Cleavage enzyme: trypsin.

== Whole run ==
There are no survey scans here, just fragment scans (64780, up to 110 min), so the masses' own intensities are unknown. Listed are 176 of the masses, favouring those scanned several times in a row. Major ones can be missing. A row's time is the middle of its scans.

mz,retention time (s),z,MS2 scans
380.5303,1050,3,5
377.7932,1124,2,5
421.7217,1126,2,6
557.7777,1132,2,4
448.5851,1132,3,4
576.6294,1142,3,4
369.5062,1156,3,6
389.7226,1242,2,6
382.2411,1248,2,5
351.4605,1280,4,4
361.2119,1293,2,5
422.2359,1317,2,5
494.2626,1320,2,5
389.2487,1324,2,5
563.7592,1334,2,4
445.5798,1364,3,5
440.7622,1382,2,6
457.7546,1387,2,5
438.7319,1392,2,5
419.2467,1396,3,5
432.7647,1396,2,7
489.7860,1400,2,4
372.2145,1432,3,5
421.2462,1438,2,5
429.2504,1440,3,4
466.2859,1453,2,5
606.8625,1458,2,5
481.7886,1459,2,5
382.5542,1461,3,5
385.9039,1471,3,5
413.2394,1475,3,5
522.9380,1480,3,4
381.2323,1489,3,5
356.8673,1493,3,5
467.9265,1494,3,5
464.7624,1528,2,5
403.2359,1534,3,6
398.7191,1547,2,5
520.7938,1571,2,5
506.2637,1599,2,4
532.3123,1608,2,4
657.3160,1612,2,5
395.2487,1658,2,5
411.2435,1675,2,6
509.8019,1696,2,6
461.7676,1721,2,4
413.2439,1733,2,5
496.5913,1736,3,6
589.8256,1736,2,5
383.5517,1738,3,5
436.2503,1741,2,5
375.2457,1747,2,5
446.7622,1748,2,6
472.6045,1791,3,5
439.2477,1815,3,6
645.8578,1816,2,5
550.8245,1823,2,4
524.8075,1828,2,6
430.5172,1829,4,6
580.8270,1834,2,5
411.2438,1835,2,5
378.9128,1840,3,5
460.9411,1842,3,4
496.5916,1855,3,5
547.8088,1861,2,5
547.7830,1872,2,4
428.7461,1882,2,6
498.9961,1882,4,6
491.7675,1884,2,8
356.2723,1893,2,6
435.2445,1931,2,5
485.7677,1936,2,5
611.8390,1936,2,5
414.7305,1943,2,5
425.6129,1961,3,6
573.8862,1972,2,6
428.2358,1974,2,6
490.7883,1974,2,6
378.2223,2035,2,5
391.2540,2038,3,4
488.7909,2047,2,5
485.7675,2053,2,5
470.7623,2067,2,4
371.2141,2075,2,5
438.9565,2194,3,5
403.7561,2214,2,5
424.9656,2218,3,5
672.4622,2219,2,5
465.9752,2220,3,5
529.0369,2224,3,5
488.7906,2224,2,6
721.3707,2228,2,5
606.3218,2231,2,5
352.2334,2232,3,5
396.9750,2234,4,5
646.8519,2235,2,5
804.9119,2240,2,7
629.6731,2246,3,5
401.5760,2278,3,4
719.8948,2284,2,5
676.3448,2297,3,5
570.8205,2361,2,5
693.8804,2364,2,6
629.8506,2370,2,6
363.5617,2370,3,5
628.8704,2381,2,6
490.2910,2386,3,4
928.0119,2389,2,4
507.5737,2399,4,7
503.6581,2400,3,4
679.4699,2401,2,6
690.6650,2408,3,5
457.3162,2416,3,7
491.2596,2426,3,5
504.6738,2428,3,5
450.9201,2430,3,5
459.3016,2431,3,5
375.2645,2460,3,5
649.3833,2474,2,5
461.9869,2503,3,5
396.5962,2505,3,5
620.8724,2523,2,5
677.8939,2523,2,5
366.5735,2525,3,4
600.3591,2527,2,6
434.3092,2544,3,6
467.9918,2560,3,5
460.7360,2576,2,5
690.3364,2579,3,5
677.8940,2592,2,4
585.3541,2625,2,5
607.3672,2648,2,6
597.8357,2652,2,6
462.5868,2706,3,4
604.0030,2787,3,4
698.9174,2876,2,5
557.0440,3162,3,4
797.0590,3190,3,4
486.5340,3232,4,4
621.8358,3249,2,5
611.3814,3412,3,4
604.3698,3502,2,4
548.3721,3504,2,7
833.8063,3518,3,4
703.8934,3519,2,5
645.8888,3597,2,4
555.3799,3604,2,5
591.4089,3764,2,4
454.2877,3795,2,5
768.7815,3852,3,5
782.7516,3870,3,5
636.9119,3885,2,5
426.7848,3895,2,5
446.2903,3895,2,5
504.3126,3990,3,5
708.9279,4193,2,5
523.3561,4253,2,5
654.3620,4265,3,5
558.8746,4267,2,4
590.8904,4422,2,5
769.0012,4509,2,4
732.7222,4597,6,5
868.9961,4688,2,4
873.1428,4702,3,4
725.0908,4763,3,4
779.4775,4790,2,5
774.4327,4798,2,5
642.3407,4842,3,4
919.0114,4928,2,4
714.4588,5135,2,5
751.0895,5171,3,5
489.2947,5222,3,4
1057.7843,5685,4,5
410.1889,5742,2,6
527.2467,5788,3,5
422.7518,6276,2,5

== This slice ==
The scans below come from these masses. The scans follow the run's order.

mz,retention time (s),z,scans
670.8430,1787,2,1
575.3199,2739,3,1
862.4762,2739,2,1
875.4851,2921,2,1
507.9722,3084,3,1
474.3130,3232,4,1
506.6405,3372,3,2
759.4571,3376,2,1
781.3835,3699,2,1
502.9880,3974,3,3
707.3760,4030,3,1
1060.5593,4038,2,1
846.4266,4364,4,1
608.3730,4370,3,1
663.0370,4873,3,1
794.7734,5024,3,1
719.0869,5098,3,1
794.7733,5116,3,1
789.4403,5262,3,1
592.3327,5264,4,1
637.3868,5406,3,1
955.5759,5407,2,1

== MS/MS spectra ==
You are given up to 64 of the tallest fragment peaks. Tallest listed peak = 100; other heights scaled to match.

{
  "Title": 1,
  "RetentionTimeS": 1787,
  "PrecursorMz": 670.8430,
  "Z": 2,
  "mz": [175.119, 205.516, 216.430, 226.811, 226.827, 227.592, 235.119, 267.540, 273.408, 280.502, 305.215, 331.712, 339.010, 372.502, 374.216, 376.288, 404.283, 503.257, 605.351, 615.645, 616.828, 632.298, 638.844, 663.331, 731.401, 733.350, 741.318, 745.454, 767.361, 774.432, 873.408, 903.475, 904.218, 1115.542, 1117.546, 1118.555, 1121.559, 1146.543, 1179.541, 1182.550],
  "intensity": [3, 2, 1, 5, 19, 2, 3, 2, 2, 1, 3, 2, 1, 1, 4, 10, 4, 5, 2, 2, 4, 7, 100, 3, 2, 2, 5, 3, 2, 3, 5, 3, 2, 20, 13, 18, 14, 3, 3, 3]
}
Possible peptides:
- (+304.21)-VGM(+15.99)TEEQAR [90%]
Fragment matches:
y1: 175.12
cleaved tag: 305.22
y3: 374.22
a1: 376.29
b1: 404.28
y4: 503.26
y5: 632.30
precursor-CH4SO++: 638.84
y6: 733.35
b5-CH4SO: 774.43
y8-CH4SO: 873.41
b6-CH4SO: 903.48

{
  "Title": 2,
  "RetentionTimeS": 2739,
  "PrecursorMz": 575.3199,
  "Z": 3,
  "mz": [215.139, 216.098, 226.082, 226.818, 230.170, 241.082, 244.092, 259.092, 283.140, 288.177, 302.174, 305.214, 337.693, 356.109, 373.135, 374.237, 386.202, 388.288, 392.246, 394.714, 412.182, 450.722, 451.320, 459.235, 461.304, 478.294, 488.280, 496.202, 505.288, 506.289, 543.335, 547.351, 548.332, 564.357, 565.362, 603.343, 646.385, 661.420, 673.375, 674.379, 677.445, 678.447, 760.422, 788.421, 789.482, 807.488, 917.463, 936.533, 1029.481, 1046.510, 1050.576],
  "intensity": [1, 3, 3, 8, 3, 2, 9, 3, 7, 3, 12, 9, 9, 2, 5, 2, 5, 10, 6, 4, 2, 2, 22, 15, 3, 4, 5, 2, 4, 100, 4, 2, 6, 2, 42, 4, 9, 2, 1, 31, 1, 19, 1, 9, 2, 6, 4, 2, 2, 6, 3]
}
Possible peptides:
- (+304.21)-SNPANEELNK(+304.21) [99%]
Fragment matches:
int. NE-CO: 216.10
int. NE-H2O: 226.08
int. EE-H2O: 241.08
int. NE: 244.09
int. EE: 259.09
int. NPA: 283.14
cleaved tag: 305.21
int. NEE: 373.14
b1: 392.25
int. PANE: 412.18
y1: 451.32
a2: 478.29
b2-H2O: 488.28
b2: 506.29
y2-H2O: 547.35
y2-NH3: 548.33
y2: 565.36
b3: 603.34
a4: 646.39
y3-NH3: 661.42
b4: 674.38
y3: 678.45
a5: 760.42
b5: 788.42
y4-H2O: 789.48
y4: 807.49
b6: 917.46
y5: 936.53
b7-NH3: 1029.48
b7: 1046.51
y6: 1050.58

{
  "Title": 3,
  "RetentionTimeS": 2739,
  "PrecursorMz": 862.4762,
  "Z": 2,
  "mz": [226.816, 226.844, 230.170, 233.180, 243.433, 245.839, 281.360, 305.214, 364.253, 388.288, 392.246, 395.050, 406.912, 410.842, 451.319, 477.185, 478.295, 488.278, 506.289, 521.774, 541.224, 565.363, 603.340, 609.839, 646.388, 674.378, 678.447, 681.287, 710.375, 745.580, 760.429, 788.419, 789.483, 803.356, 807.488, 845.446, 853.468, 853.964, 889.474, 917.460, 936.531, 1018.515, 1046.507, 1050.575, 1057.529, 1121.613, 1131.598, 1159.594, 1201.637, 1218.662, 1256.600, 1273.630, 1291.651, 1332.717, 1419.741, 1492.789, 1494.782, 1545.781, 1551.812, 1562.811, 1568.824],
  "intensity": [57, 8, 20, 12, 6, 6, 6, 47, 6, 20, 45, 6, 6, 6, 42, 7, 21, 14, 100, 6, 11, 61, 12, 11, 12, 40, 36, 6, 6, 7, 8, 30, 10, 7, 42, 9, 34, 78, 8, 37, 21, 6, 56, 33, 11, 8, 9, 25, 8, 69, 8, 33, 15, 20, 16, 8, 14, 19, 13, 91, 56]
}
Same neutral mass as scan 2, at another charge and at about the same time. Recurring here: that scan's b6, b7, y1, y2, y3, y4, y5 and y6.
Possible peptides:
- (+304.21)-SNPANEELNK(+304.21) [99%]
Fragment matches:
cleaved tag: 305.21
a1: 364.25
b1: 392.25
y1: 451.32
a2: 478.30
b2-H2O: 488.28
b2: 506.29
int. PANEE: 541.22
y2: 565.36
b3: 603.34
y8++: 609.84
a4: 646.39
b4: 674.38
y3: 678.45
a5: 760.43
b5: 788.42
y4-H2O: 789.48
y4: 807.49
precursor-H2O++: 853.47
precursor-NH3++: 853.96
a6: 889.47
b6: 917.46
y5: 936.53
a7: 1018.52
b7: 1046.51
y6: 1050.58
y7: 1121.61
a8: 1131.60
b8: 1159.59
y8-NH3: 1201.64
y8: 1218.66
b9-NH3: 1256.60
b9: 1273.63
y9: 1332.72

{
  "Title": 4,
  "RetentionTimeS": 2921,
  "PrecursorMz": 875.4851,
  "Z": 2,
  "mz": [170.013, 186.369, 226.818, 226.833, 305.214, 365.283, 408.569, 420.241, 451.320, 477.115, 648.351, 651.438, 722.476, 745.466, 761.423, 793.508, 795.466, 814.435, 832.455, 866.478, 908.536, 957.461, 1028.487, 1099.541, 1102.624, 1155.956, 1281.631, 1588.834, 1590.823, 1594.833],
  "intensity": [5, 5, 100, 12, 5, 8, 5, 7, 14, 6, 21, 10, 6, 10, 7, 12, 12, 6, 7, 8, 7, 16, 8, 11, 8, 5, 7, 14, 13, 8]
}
Possible peptides:
- (+304.21)-DIDGHDAASIK(+304.21) [99%]
Fragment matches:
cleaved tag: 305.21
b1: 420.24
y1: 451.32
b3: 648.35
y3: 651.44
y4: 722.48
y5: 793.51
precursor-H2O++: 866.48
y6: 908.54
b6: 957.46
b7: 1028.49
b8: 1099.54
y8: 1102.62
b10-H2O: 1281.63

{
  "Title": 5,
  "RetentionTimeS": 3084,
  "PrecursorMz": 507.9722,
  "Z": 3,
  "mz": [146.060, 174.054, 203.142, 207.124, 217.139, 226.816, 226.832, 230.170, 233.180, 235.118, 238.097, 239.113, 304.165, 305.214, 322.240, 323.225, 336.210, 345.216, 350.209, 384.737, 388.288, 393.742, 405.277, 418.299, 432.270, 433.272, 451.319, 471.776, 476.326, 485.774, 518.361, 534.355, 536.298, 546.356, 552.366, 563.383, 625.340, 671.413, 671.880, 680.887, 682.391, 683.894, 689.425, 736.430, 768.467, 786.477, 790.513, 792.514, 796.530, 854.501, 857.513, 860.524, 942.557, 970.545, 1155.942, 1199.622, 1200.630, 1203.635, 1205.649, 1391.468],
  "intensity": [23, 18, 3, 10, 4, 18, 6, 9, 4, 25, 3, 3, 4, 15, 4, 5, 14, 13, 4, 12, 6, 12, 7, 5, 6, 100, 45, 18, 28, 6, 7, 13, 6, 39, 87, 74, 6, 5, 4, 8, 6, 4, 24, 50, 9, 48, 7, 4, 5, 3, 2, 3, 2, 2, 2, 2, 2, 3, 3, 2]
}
Possible peptides:
- (+304.21)-QLW(+3.99)PHTK(+304.21) [90%]
Fragment matches:
int. PH-CO: 207.12
int. PH: 235.12
int. HT: 239.11
int. LW(+3.99): 304.17
cleaved tag: 305.21
y3-H2O++: 336.21
y3++: 345.22
y4-H2O++: 384.74
y4++: 393.74
a1: 405.28
b1: 433.27
y1: 451.32
b5++: 485.77
a2: 518.36
y2-H2O: 534.36
b6++: 536.30
b2: 546.36
y2: 552.37
y3-H2O: 671.41
y3: 689.43
b3: 736.43
y4-H2O: 768.47
y4: 786.48
b5: 970.55

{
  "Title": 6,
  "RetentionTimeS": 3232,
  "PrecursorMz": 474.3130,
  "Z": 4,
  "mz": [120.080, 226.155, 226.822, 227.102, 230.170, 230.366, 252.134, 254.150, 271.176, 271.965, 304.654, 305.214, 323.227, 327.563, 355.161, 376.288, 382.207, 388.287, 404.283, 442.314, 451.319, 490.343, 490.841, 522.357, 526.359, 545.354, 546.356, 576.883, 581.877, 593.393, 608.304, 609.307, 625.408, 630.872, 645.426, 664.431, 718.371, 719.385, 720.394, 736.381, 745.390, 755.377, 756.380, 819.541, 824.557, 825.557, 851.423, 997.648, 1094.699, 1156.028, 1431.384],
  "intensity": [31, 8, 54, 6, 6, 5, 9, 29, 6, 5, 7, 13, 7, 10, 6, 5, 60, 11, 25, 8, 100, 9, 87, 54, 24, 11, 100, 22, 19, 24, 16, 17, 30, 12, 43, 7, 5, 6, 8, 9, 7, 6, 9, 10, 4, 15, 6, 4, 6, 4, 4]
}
Possible peptides:
- (+304.21)-VAAVPTAPK(+304.21)K(+304.21) [99%]
Fragment matches:
cleaved tag: 305.21
y3+++: 327.56
a1: 376.29
b1: 404.28
y2++: 442.31
y1: 451.32
y3++: 490.84
y4++: 526.36
b3: 546.36
y5++: 576.88
y6++: 625.41
b4: 645.43

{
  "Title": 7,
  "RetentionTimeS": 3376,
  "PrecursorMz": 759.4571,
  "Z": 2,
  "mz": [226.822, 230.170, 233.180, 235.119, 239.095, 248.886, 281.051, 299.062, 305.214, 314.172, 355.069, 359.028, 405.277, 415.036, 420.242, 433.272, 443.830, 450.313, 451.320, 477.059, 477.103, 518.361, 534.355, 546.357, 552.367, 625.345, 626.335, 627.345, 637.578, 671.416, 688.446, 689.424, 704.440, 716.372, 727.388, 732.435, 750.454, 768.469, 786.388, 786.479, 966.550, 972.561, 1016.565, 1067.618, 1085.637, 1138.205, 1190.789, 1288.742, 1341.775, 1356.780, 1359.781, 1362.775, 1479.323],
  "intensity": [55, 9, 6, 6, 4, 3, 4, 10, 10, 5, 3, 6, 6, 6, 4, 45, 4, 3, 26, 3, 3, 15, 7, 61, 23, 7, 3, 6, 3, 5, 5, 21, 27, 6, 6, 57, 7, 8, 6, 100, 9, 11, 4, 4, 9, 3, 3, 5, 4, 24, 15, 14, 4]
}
Compared with scan 5, this peptide measures about 4.00 Da lighter. Shared peaks include that scan's b1, b2, y1, y2, y3 and y4. Shifted by that mass: scan 5's b3 to 732.44, b5 to 966.55.
Possible peptides:
- (+304.21)-QLWPHTK(+304.21) [99%]
Fragment matches:
int. PH: 235.12
cleaved tag: 305.21
a1: 405.28
b1: 433.27
y1: 451.32
a2: 518.36
y2-H2O: 534.36
b2: 546.36
y2: 552.37
y3-H2O: 671.42
y3: 689.42
a3: 704.44
b3: 732.44
precursor-H2O++: 750.45
y4-H2O: 768.47
y4: 786.48
b5: 966.55
y5: 972.56
y6: 1085.64

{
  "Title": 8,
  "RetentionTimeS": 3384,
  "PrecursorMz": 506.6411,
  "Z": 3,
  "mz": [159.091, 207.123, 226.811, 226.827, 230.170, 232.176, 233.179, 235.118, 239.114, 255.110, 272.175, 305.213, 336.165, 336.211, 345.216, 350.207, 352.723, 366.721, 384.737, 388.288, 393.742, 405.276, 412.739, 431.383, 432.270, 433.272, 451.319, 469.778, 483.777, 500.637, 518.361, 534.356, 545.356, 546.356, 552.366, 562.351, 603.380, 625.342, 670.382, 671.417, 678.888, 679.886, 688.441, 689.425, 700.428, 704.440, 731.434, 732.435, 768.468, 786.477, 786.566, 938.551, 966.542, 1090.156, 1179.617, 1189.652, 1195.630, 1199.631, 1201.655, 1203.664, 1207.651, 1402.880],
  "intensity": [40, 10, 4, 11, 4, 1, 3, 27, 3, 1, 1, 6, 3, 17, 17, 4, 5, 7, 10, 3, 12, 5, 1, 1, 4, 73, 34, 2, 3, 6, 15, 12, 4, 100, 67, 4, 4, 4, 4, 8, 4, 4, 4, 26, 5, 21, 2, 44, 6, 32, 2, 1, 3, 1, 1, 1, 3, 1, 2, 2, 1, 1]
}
The same neutral mass as scan 7, in a different charge state and at about the same time. Shared peaks include scan 7's b1, b2, b3, b5, y1, y2, y3 and y4.
Possible peptides:
- (+304.21)-QLWPHTK(+304.21) [99%]
Fragment matches:
Imm-W: 159.09
int. PH-CO: 207.12
int. PH: 235.12
int. HT: 239.11
cleaved tag: 305.21
int. PHT: 336.17
y3-H2O++: 336.21
y3++: 345.22
y4-H2O++: 384.74
y4++: 393.74
a1: 405.28
b1: 433.27
y1: 451.32
b5++: 483.78
precursor-H2O+++: 500.64
a2: 518.36
y2-H2O: 534.36
b2: 546.36
y2: 552.37
y3-H2O: 671.42
y3: 689.43
a3: 704.44
b3: 732.44
y4-H2O: 768.47
y4: 786.48
a5: 938.55
b5: 966.54

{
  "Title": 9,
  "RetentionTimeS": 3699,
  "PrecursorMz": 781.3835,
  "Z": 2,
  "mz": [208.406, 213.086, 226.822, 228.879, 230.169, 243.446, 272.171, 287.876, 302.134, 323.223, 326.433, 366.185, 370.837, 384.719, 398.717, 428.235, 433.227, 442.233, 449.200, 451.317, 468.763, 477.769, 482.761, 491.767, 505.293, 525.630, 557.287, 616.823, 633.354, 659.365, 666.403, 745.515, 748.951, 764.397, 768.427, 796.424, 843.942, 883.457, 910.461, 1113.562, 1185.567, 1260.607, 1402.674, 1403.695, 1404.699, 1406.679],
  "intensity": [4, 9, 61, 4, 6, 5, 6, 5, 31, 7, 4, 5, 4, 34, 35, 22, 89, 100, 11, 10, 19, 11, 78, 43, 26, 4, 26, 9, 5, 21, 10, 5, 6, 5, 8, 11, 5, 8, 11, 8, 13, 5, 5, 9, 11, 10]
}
Possible peptides:
- (+304.21)-EAPGHSVMFPDA [99%]
Fragment matches:
int. PD: 213.09
y3: 302.13
b6-H2O++: 433.23
b6++: 442.23
y4: 449.20
b7-H2O++: 482.76
b7++: 491.77
b2: 505.29
b8++: 557.29
b4: 659.37
a5: 768.43
b5: 796.42
b6: 883.46
b8: 1113.56

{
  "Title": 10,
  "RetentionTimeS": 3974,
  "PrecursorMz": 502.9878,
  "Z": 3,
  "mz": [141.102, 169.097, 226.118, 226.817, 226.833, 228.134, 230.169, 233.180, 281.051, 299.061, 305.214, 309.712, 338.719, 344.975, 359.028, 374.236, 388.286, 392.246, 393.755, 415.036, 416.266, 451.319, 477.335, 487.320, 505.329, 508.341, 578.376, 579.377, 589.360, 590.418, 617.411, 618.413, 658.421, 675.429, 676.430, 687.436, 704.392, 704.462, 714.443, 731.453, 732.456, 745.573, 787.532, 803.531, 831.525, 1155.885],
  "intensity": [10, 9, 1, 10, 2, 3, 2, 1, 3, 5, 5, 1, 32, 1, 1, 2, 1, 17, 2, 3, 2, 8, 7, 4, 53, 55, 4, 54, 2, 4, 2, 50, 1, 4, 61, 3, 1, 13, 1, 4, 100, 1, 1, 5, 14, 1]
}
Possible peptides:
- (+304.21)-SLLNVPAGK(+304.21) [99%]
Fragment matches:
int. PA-CO: 141.10
int. PA: 169.10
int. PAG: 226.12
int. LN: 228.13
cleaved tag: 305.21
y4++: 338.72
b1: 392.25
y1: 451.32
a2: 477.34
b2-H2O: 487.32
b2: 505.33
y2: 508.34
y3: 579.38
a3: 590.42
b3: 618.41
y4-H2O: 658.42
y4: 676.43
a4: 704.46
b4-H2O: 714.44
b4: 732.46
a5: 803.53
b5: 831.53

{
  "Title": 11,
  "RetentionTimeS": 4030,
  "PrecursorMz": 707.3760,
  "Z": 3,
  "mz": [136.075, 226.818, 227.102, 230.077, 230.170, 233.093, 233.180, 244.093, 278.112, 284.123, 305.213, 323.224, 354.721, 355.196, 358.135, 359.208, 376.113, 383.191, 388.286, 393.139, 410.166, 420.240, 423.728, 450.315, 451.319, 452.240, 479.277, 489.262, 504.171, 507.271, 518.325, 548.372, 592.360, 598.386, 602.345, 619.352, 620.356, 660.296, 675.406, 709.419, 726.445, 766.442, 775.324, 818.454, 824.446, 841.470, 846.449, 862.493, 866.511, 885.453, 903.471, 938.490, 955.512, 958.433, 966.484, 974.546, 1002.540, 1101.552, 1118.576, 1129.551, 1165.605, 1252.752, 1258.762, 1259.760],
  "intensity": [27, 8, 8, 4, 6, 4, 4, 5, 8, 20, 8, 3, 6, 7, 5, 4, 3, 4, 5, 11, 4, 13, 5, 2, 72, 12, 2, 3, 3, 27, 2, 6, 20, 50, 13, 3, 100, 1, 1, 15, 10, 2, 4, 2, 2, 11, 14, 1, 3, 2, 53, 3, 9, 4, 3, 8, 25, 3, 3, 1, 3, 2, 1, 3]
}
Possible peptides:
- (+304.21)-DSLPEGVYNDQFK(+304.21) [99%]
Fragment matches:
Imm-Y: 136.08
int. PE: 227.10
int. ND: 230.08
int. DQ: 244.09
int. YN: 278.11
int. PEG: 284.12
cleaved tag: 305.21
int. NDQ: 358.14
int. PEGV: 383.19
int. YND: 393.14
b1: 420.24
y1: 451.32
a2: 479.28
b2-H2O: 489.26
b2: 507.27
a3: 592.36
y2: 598.39
b3-H2O: 602.35
b3: 620.36
int. PEGVYN: 660.30
y3-NH3: 709.42
y3: 726.45
a5: 818.45
y4-NH3: 824.45
y4: 841.47
b5: 846.45
b6-H2O: 885.45
b6: 903.47
y5-NH3: 938.49
y5: 955.51
a7: 974.55
b7: 1002.54
y6-NH3: 1101.55
y6: 1118.58
b8: 1165.61

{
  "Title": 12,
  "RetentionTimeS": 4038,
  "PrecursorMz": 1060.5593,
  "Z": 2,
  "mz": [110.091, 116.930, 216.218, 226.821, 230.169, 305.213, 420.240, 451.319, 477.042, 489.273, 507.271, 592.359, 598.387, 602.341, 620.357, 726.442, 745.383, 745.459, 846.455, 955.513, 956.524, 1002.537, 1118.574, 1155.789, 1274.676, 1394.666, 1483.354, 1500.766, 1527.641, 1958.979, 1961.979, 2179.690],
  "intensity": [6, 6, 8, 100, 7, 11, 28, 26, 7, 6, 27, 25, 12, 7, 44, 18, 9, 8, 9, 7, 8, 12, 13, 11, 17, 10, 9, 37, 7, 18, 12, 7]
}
Same neutral mass as scan 11, at another charge and at about the same time. Recurring here: that scan's b3, b5, b7, y1, y2, y3, y5 and y6.
Possible peptides:
- (+304.21)-DSLPEGVYNDQFK(+304.21) [99%]
Fragment matches:
cleaved tag: 305.21
b1: 420.24
y1: 451.32
b2: 507.27
a3: 592.36
y2: 598.39
b3-H2O: 602.34
b3: 620.36
y3: 726.44
b5: 846.46
y5: 955.51
y5 13C: 956.52
b7: 1002.54
y6: 1118.57
y8: 1274.68
b10: 1394.67
y10: 1500.77

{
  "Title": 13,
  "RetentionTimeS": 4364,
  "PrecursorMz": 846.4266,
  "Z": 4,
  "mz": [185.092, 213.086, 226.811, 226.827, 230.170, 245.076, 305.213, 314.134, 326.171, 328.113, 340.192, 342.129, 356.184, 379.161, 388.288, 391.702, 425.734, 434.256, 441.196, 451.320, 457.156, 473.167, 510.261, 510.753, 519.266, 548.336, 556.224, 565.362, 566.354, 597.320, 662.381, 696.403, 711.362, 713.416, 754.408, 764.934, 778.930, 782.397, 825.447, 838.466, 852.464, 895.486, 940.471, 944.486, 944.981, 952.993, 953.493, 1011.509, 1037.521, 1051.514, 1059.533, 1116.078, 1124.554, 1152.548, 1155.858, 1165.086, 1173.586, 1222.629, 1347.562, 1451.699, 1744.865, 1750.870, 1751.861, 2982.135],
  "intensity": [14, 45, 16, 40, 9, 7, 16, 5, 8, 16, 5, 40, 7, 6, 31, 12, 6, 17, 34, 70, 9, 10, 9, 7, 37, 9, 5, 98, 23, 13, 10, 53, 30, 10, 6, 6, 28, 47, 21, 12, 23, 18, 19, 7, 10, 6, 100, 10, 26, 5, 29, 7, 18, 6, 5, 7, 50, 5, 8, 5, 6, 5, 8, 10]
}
Possible peptides:
- (+304.21)-EYNAINDK(+304.21)FSDPDLDPDEMNK(+304.21) [99%]
Fragment matches:
int. DP-CO: 185.09
int. DP: 213.09
int. DE: 245.08
cleaved tag: 305.21
int. PDL: 326.17
int. DPD: 328.11
y3-NH3++: 340.19
int. PDE: 342.13
b1: 434.26
int. DPDL: 441.20
y1: 451.32
int. DPDE: 457.16
int. PDEM: 473.17
y6-H2O++: 510.26
y6-NH3++: 510.75
y6++: 519.27
y2-NH3: 548.34
y2: 565.36
b2: 597.32
int. NDK(+304.21): 662.38
y3: 696.40
b3: 711.36
a4: 754.41
b8++: 778.93
b4: 782.40
y4: 825.45
b9++: 852.46
b5: 895.49
y5: 940.47
b11-H2O++: 944.49
b11-NH3++: 944.98
b11++: 953.49
y6: 1037.52
b13++: 1059.53
b14++: 1116.08
b7: 1124.55
y7: 1152.55
b15++: 1173.59

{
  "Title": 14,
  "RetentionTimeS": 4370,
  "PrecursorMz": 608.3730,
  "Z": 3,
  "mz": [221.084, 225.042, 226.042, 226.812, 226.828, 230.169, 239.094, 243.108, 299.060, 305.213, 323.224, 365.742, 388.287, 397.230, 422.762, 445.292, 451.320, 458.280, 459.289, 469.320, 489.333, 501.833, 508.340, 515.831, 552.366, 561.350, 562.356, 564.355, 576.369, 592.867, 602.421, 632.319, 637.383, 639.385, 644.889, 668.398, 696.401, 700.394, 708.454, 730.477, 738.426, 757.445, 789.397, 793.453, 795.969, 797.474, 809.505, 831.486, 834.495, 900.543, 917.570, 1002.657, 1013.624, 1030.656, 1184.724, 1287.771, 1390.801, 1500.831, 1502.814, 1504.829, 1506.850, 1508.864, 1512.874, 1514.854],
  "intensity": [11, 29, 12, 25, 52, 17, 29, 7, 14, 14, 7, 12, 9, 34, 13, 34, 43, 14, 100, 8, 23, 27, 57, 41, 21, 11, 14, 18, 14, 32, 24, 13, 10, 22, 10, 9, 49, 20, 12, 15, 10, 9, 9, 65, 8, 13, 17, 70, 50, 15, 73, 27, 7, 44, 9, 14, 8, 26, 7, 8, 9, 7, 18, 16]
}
Possible peptides:
- (+304.21)-RLLTELPGMGK(+304.21) [99%]
Fragment matches:
cleaved tag: 305.21
y5++: 397.23
y1: 451.32
b5++: 459.29
y2: 508.34
b6++: 515.83
b7++: 564.36
b8++: 592.87
y3: 639.39
y4: 696.40
y5: 793.45
b5-NH3: 900.54
b5: 917.57
a6: 1002.66
b6-NH3: 1013.62
b6: 1030.66
b8: 1184.72
Probably co-isolated: (+304.21)-ALIQNAVTGVTK(+304.21)/3 at m/z 608.38, with b2 489.33, y2 552.37, b3 602.42, y4 708.45, b4 730.48, y5 809.51

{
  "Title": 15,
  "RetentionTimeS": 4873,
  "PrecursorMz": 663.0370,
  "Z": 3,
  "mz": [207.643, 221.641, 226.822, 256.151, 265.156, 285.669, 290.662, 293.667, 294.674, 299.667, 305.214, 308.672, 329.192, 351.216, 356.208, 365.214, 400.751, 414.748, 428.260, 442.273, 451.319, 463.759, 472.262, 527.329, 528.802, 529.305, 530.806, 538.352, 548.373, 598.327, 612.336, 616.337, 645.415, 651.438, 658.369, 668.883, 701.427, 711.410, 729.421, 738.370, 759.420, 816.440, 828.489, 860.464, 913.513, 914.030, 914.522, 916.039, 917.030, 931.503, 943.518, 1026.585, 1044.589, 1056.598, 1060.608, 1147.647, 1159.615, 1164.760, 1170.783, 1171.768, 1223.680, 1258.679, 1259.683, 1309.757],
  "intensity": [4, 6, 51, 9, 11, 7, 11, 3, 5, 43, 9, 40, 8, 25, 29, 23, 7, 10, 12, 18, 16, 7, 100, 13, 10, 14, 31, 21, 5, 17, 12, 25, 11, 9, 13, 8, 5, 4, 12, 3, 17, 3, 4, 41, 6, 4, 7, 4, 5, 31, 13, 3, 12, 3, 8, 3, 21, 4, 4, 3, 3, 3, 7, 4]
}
Possible peptides:
- (+304.21)-HSSIVDLATTMVVGPR [99%]
Fragment matches:
b1++: 221.64
b2-H2O++: 256.15
b2++: 265.16
b3-H2O++: 299.67
cleaved tag: 305.21
b3++: 308.67
y3: 329.19
b4-H2O++: 356.21
b4++: 365.21
b5++: 414.75
y4: 428.26
b1: 442.27
b6++: 472.26
y5: 527.33
b7++: 528.80
b2: 529.31
b3-H2O: 598.33
b3: 616.34
y6: 658.37
a4: 701.43
b4-H2O: 711.41
b4: 729.42
y7: 759.42
b5: 828.49
y8: 860.46
y9: 931.50
b6: 943.52
y10-H2O: 1026.59
y10: 1044.59
b7: 1056.60
y11: 1159.62
y12: 1258.68

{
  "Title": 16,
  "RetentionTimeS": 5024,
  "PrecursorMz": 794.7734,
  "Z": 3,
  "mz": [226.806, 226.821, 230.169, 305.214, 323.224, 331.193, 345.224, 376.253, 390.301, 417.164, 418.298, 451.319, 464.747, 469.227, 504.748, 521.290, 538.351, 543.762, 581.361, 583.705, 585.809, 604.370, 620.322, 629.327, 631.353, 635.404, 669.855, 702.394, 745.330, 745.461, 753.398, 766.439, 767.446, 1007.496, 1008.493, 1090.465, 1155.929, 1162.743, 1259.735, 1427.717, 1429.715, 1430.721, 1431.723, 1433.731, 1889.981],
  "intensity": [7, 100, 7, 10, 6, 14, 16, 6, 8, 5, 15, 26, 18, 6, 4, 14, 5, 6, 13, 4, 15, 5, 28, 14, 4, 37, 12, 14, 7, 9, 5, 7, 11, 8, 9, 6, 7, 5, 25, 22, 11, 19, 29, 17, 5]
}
Possible peptides:
- (+304.21)-HLM(+15.99)PELESVFLMPSK(+304.21) [98%]
Fragment matches:
cleaved tag: 305.21
y1: 451.32
b5++: 464.75
int. PELE: 469.23
b6++: 521.29
y2: 538.35
b7++: 585.81
b8-H2O++: 620.32
b8++: 629.33
y3: 635.40
b9-H2O++: 669.86
b3: 702.39
y4: 766.44

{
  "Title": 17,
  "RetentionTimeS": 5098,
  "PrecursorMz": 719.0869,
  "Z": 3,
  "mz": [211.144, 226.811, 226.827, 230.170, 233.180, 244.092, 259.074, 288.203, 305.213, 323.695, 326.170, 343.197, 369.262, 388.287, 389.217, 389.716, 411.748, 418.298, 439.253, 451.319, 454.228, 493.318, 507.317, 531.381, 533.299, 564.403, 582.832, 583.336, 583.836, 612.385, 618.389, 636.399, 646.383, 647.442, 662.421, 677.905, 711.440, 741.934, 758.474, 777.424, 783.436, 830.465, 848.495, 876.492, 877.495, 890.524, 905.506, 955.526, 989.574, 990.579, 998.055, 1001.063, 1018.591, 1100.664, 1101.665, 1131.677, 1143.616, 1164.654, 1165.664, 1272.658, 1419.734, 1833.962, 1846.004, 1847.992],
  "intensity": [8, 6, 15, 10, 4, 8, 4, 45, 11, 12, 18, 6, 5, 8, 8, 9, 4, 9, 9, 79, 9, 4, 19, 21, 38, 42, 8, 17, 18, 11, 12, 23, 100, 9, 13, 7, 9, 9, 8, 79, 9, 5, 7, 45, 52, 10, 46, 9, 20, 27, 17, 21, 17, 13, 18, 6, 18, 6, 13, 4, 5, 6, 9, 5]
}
Possible peptides:
- (+304.21)-LIMDQIILQM(+15.99)GQK(+304.21) [99%]
Fragment matches:
cleaved tag: 305.21
b1: 418.30
y1: 451.32
b2: 531.38
y3-H2O: 618.39
y3: 636.40
b3: 662.42
y4: 783.44
b5: 905.51
b6: 1018.59
b7: 1131.68

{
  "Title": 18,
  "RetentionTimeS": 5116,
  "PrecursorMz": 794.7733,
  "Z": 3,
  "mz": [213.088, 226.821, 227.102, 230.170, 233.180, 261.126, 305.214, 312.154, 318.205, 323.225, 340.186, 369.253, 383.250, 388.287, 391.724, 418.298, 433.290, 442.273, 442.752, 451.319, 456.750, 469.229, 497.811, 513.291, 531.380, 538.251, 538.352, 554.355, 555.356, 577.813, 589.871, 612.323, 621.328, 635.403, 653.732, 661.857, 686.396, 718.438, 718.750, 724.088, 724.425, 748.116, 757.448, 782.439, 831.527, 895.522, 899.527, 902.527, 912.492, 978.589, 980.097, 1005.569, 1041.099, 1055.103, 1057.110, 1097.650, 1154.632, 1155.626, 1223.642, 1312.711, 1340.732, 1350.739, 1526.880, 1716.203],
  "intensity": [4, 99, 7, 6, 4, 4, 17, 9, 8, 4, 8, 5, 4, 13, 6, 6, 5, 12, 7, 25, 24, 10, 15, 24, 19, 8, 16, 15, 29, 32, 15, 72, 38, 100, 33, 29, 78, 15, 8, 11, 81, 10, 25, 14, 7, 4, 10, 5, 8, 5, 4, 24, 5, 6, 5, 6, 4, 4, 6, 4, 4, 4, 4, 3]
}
Same precursor as scan 16, but 2 min later. A modification may sit on another residue here, which would move the fragments between the two sites. Shared peaks include scan 16's y1, y2 and y3.
Possible peptides:
- (+304.21)-HLMPELESVFLM(+15.99)PSK(+304.21) [99%]
Fragment matches:
int. PE: 227.10
int. LM(+15.99): 261.13
cleaved tag: 305.21
y3++: 318.21
int. PEL: 340.19
y4++: 391.72
b1: 442.27
y1: 451.32
b5++: 456.75
int. PELE: 469.23
b6++: 513.29
y2: 538.35
b2: 555.36
b7++: 577.81
b8-H2O++: 612.32
b8++: 621.33
y3: 635.40
b9-H2O++: 661.86
b3: 686.40
y4-CH4SO: 718.44
y4: 782.44
y5-CH4SO: 831.53
y5: 895.52
b5: 912.49
y6-CH4SO: 978.59
b8-H2O: 1223.64

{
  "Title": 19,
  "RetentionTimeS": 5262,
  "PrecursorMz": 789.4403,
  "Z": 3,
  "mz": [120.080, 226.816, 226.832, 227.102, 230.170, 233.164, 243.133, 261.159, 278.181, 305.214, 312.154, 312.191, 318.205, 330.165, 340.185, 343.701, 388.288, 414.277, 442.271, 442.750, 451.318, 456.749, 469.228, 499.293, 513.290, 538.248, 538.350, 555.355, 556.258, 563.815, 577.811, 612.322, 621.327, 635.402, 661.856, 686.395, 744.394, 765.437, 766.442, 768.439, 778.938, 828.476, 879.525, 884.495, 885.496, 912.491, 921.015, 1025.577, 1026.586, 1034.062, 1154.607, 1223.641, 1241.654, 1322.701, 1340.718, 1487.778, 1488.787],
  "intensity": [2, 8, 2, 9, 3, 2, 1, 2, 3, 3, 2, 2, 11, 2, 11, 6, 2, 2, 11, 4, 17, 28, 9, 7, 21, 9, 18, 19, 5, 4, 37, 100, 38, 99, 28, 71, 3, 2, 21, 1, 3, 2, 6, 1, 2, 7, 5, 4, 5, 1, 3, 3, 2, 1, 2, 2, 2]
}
Compared with scan 18, this peptide measures about 16.00 Da lighter. The peaks in common include that scan's b5++, b6++, b7++, b8++, y1, y2, y3 and y3++. Shifted by that mass: that scan's y4 to 766.44, y5 to 879.53.
Possible peptides:
- (+304.21)-HLMPELESVFLMPSK(+304.21) [99%]
Fragment matches:
Imm-F: 120.08
int. PE: 227.10
int. FL-CO: 233.16
int. EL: 243.13
int. FL: 261.16
b2++: 278.18
cleaved tag: 305.21
int. LES-H2O: 312.15
y3++: 318.21
int. LES: 330.17
int. PEL: 340.19
b3++: 343.70
a1: 414.28
b1: 442.27
y1: 451.32
b5++: 456.75
int. PELE: 469.23
b6++: 513.29
y2: 538.35
b2: 555.36
int. PELES: 556.26
b7++: 577.81
b8-H2O++: 612.32
b8++: 621.33
y3: 635.40
b9-H2O++: 661.86
b3: 686.40
b10++: 744.39
b4-H2O: 765.44
y4: 766.44
y5: 879.53
a5: 884.50
b5: 912.49
b6: 1025.58
y6: 1026.59
b7: 1154.61
b8-H2O: 1223.64
b8: 1241.65
b9-H2O: 1322.70
b9: 1340.72
b10: 1487.78
b10 13C: 1488.79

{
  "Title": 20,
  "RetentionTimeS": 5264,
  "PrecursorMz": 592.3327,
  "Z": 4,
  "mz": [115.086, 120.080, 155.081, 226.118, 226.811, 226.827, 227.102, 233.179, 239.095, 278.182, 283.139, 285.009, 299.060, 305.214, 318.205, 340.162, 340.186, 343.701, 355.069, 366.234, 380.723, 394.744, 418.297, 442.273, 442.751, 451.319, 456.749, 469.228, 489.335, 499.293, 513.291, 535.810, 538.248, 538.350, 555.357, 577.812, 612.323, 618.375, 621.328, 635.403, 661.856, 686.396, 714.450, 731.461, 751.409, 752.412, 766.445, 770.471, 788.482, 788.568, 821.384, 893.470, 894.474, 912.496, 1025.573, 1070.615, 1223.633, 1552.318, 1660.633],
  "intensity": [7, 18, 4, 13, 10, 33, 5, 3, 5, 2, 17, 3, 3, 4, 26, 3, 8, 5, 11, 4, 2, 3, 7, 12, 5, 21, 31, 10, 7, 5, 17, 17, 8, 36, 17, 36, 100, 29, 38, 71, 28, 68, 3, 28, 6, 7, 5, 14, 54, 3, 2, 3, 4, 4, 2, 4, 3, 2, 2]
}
Same neutral mass as scan 19, at another charge and at about the same time. The peaks in common include that scan's b6++, b7++, b8++, y1, y2, y3, y3++ and y4.
Possible peptides:
- (+304.21)-HLMPELESVFLMPSK(+304.21) [99%]
Fragment matches:
Imm-F: 120.08
int. PE: 227.10
b2++: 278.18
cleaved tag: 305.21
y3++: 318.21
int. PEL: 340.19
b3++: 343.70
b1: 442.27
y1: 451.32
b5++: 456.75
int. PELE: 469.23
b6++: 513.29
y2: 538.35
b2: 555.36
b7++: 577.81
b8-H2O++: 612.32
y3-NH3: 618.38
b8++: 621.33
y3: 635.40
b9-H2O++: 661.86
b3: 686.40
y4: 766.45
b5-H2O: 894.47
b5: 912.50
b6: 1025.57
b8-H2O: 1223.63

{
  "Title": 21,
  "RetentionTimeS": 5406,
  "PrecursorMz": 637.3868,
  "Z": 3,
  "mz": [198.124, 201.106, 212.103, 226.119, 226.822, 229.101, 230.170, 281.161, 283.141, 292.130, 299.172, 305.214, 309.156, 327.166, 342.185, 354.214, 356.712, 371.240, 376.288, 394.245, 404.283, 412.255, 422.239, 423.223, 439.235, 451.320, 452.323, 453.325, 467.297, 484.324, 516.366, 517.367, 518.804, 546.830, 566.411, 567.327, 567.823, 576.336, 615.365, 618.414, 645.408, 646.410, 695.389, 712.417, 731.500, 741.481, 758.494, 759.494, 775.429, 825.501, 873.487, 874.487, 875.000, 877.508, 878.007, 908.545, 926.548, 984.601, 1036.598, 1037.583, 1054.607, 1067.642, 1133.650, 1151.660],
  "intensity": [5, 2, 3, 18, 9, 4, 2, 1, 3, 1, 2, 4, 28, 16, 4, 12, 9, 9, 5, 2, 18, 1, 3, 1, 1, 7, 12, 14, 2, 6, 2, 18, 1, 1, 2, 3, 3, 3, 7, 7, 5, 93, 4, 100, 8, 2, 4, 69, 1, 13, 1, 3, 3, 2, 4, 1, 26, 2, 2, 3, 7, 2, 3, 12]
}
Possible peptides:
- (+304.21)-VLEIPQTLPMLPVR [99%]
Fragment matches:
int. PQ-CO: 198.12
int. PM-CO: 201.11
int. PQ: 226.12
int. PM: 229.10
cleaved tag: 305.21
int. PQT-H2O: 309.16
int. PQT: 327.17
int. LPM: 342.19
y3-NH3: 354.21
y6++: 356.71
y3: 371.24
a1: 376.29
b1: 404.28
int. PMLP: 439.24
y4-NH3: 467.30
y4: 484.32
b2: 517.37
y9-H2O++: 518.80
y10-H2O++: 567.33
y10-NH3++: 567.82
y10++: 576.34
y5: 615.37
a3: 618.41
b3: 646.41
y6-NH3: 695.39
y6: 712.42
a4: 731.50
b4-H2O: 741.48
b4: 759.49
y7: 825.50
y8-H2O: 908.55
y8: 926.55
b6: 984.60
y9-H2O: 1036.60
y9-NH3: 1037.58
y9: 1054.61
b7-H2O: 1067.64
y10-H2O: 1133.65
y10: 1151.66

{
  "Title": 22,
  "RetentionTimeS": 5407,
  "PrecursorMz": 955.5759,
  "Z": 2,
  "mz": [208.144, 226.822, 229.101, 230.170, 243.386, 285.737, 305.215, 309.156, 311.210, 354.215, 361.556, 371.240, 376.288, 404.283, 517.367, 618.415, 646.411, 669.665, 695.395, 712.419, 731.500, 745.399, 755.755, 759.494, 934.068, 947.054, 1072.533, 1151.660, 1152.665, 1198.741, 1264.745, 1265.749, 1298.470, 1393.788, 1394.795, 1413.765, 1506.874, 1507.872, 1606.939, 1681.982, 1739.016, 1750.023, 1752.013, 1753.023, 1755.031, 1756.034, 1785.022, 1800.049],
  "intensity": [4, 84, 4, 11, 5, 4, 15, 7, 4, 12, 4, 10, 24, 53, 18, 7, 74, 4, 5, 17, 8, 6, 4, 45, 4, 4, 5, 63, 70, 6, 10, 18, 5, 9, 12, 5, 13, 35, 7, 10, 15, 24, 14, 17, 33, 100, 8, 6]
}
Same neutral mass as scan 21, at another charge and at about the same time. Recurring here: that scan's b1, b2, b3, b4, y3, y6 and y10.
Possible peptides:
- (+304.21)-VLEIPQTLPMLPVR [90%]
Fragment matches:
int. PM: 229.10
cleaved tag: 305.22
y3-NH3: 354.22
y3: 371.24
a1: 376.29
b1: 404.28
b2: 517.37
a3: 618.42
b3: 646.41
y6-NH3: 695.40
y6: 712.42
a4: 731.50
b4: 759.49
y10: 1151.66
y10 13C: 1152.67
b8: 1198.74
y11: 1264.75
y12: 1393.79
y12 13C: 1394.80
y13: 1506.87

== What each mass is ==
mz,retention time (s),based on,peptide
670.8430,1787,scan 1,(+304.21)-VGM(+15.99)TEEQAR
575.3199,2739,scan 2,(+304.21)-SNPANEELNK(+304.21)
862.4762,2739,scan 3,(+304.21)-SNPANEELNK(+304.21)
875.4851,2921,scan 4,(+304.21)-DIDGHDAASIK(+304.21)
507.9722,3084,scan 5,(+304.21)-QLW(+3.99)PHTK(+304.21)
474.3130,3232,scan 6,(+304.21)-VAAVPTAPK(+304.21)K(+304.21)
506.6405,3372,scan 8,(+304.21)-QLWPHTK(+304.21)
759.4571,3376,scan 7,(+304.21)-QLWPHTK(+304.21)
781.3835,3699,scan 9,(+304.21)-EAPGHSVMFPDA
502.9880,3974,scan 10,(+304.21)-SLLNVPAGK(+304.21)
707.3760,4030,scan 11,(+304.21)-DSLPEGVYNDQFK(+304.21)
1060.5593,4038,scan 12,(+304.21)-DSLPEGVYNDQFK(+304.21)
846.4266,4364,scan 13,(+304.21)-EYNAINDK(+304.21)FSDPDLDPDEMNK(+304.21)
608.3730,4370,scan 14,(+304.21)-RLLTELPGMGK(+304.21)
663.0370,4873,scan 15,(+304.21)-HSSIVDLATTMVVGPR
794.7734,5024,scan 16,(+304.21)-HLM(+15.99)PELESVFLMPSK(+304.21)
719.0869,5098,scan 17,(+304.21)-LIMDQIILQM(+15.99)GQK(+304.21)
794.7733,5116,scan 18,(+304.21)-HLMPELESVFLM(+15.99)PSK(+304.21)
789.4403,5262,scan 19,(+304.21)-HLMPELESVFLMPSK(+304.21)
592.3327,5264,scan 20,(+304.21)-HLMPELESVFLMPSK(+304.21)
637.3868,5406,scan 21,(+304.21)-VLEIPQTLPMLPVR
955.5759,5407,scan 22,(+304.21)-VLEIPQTLPMLPVR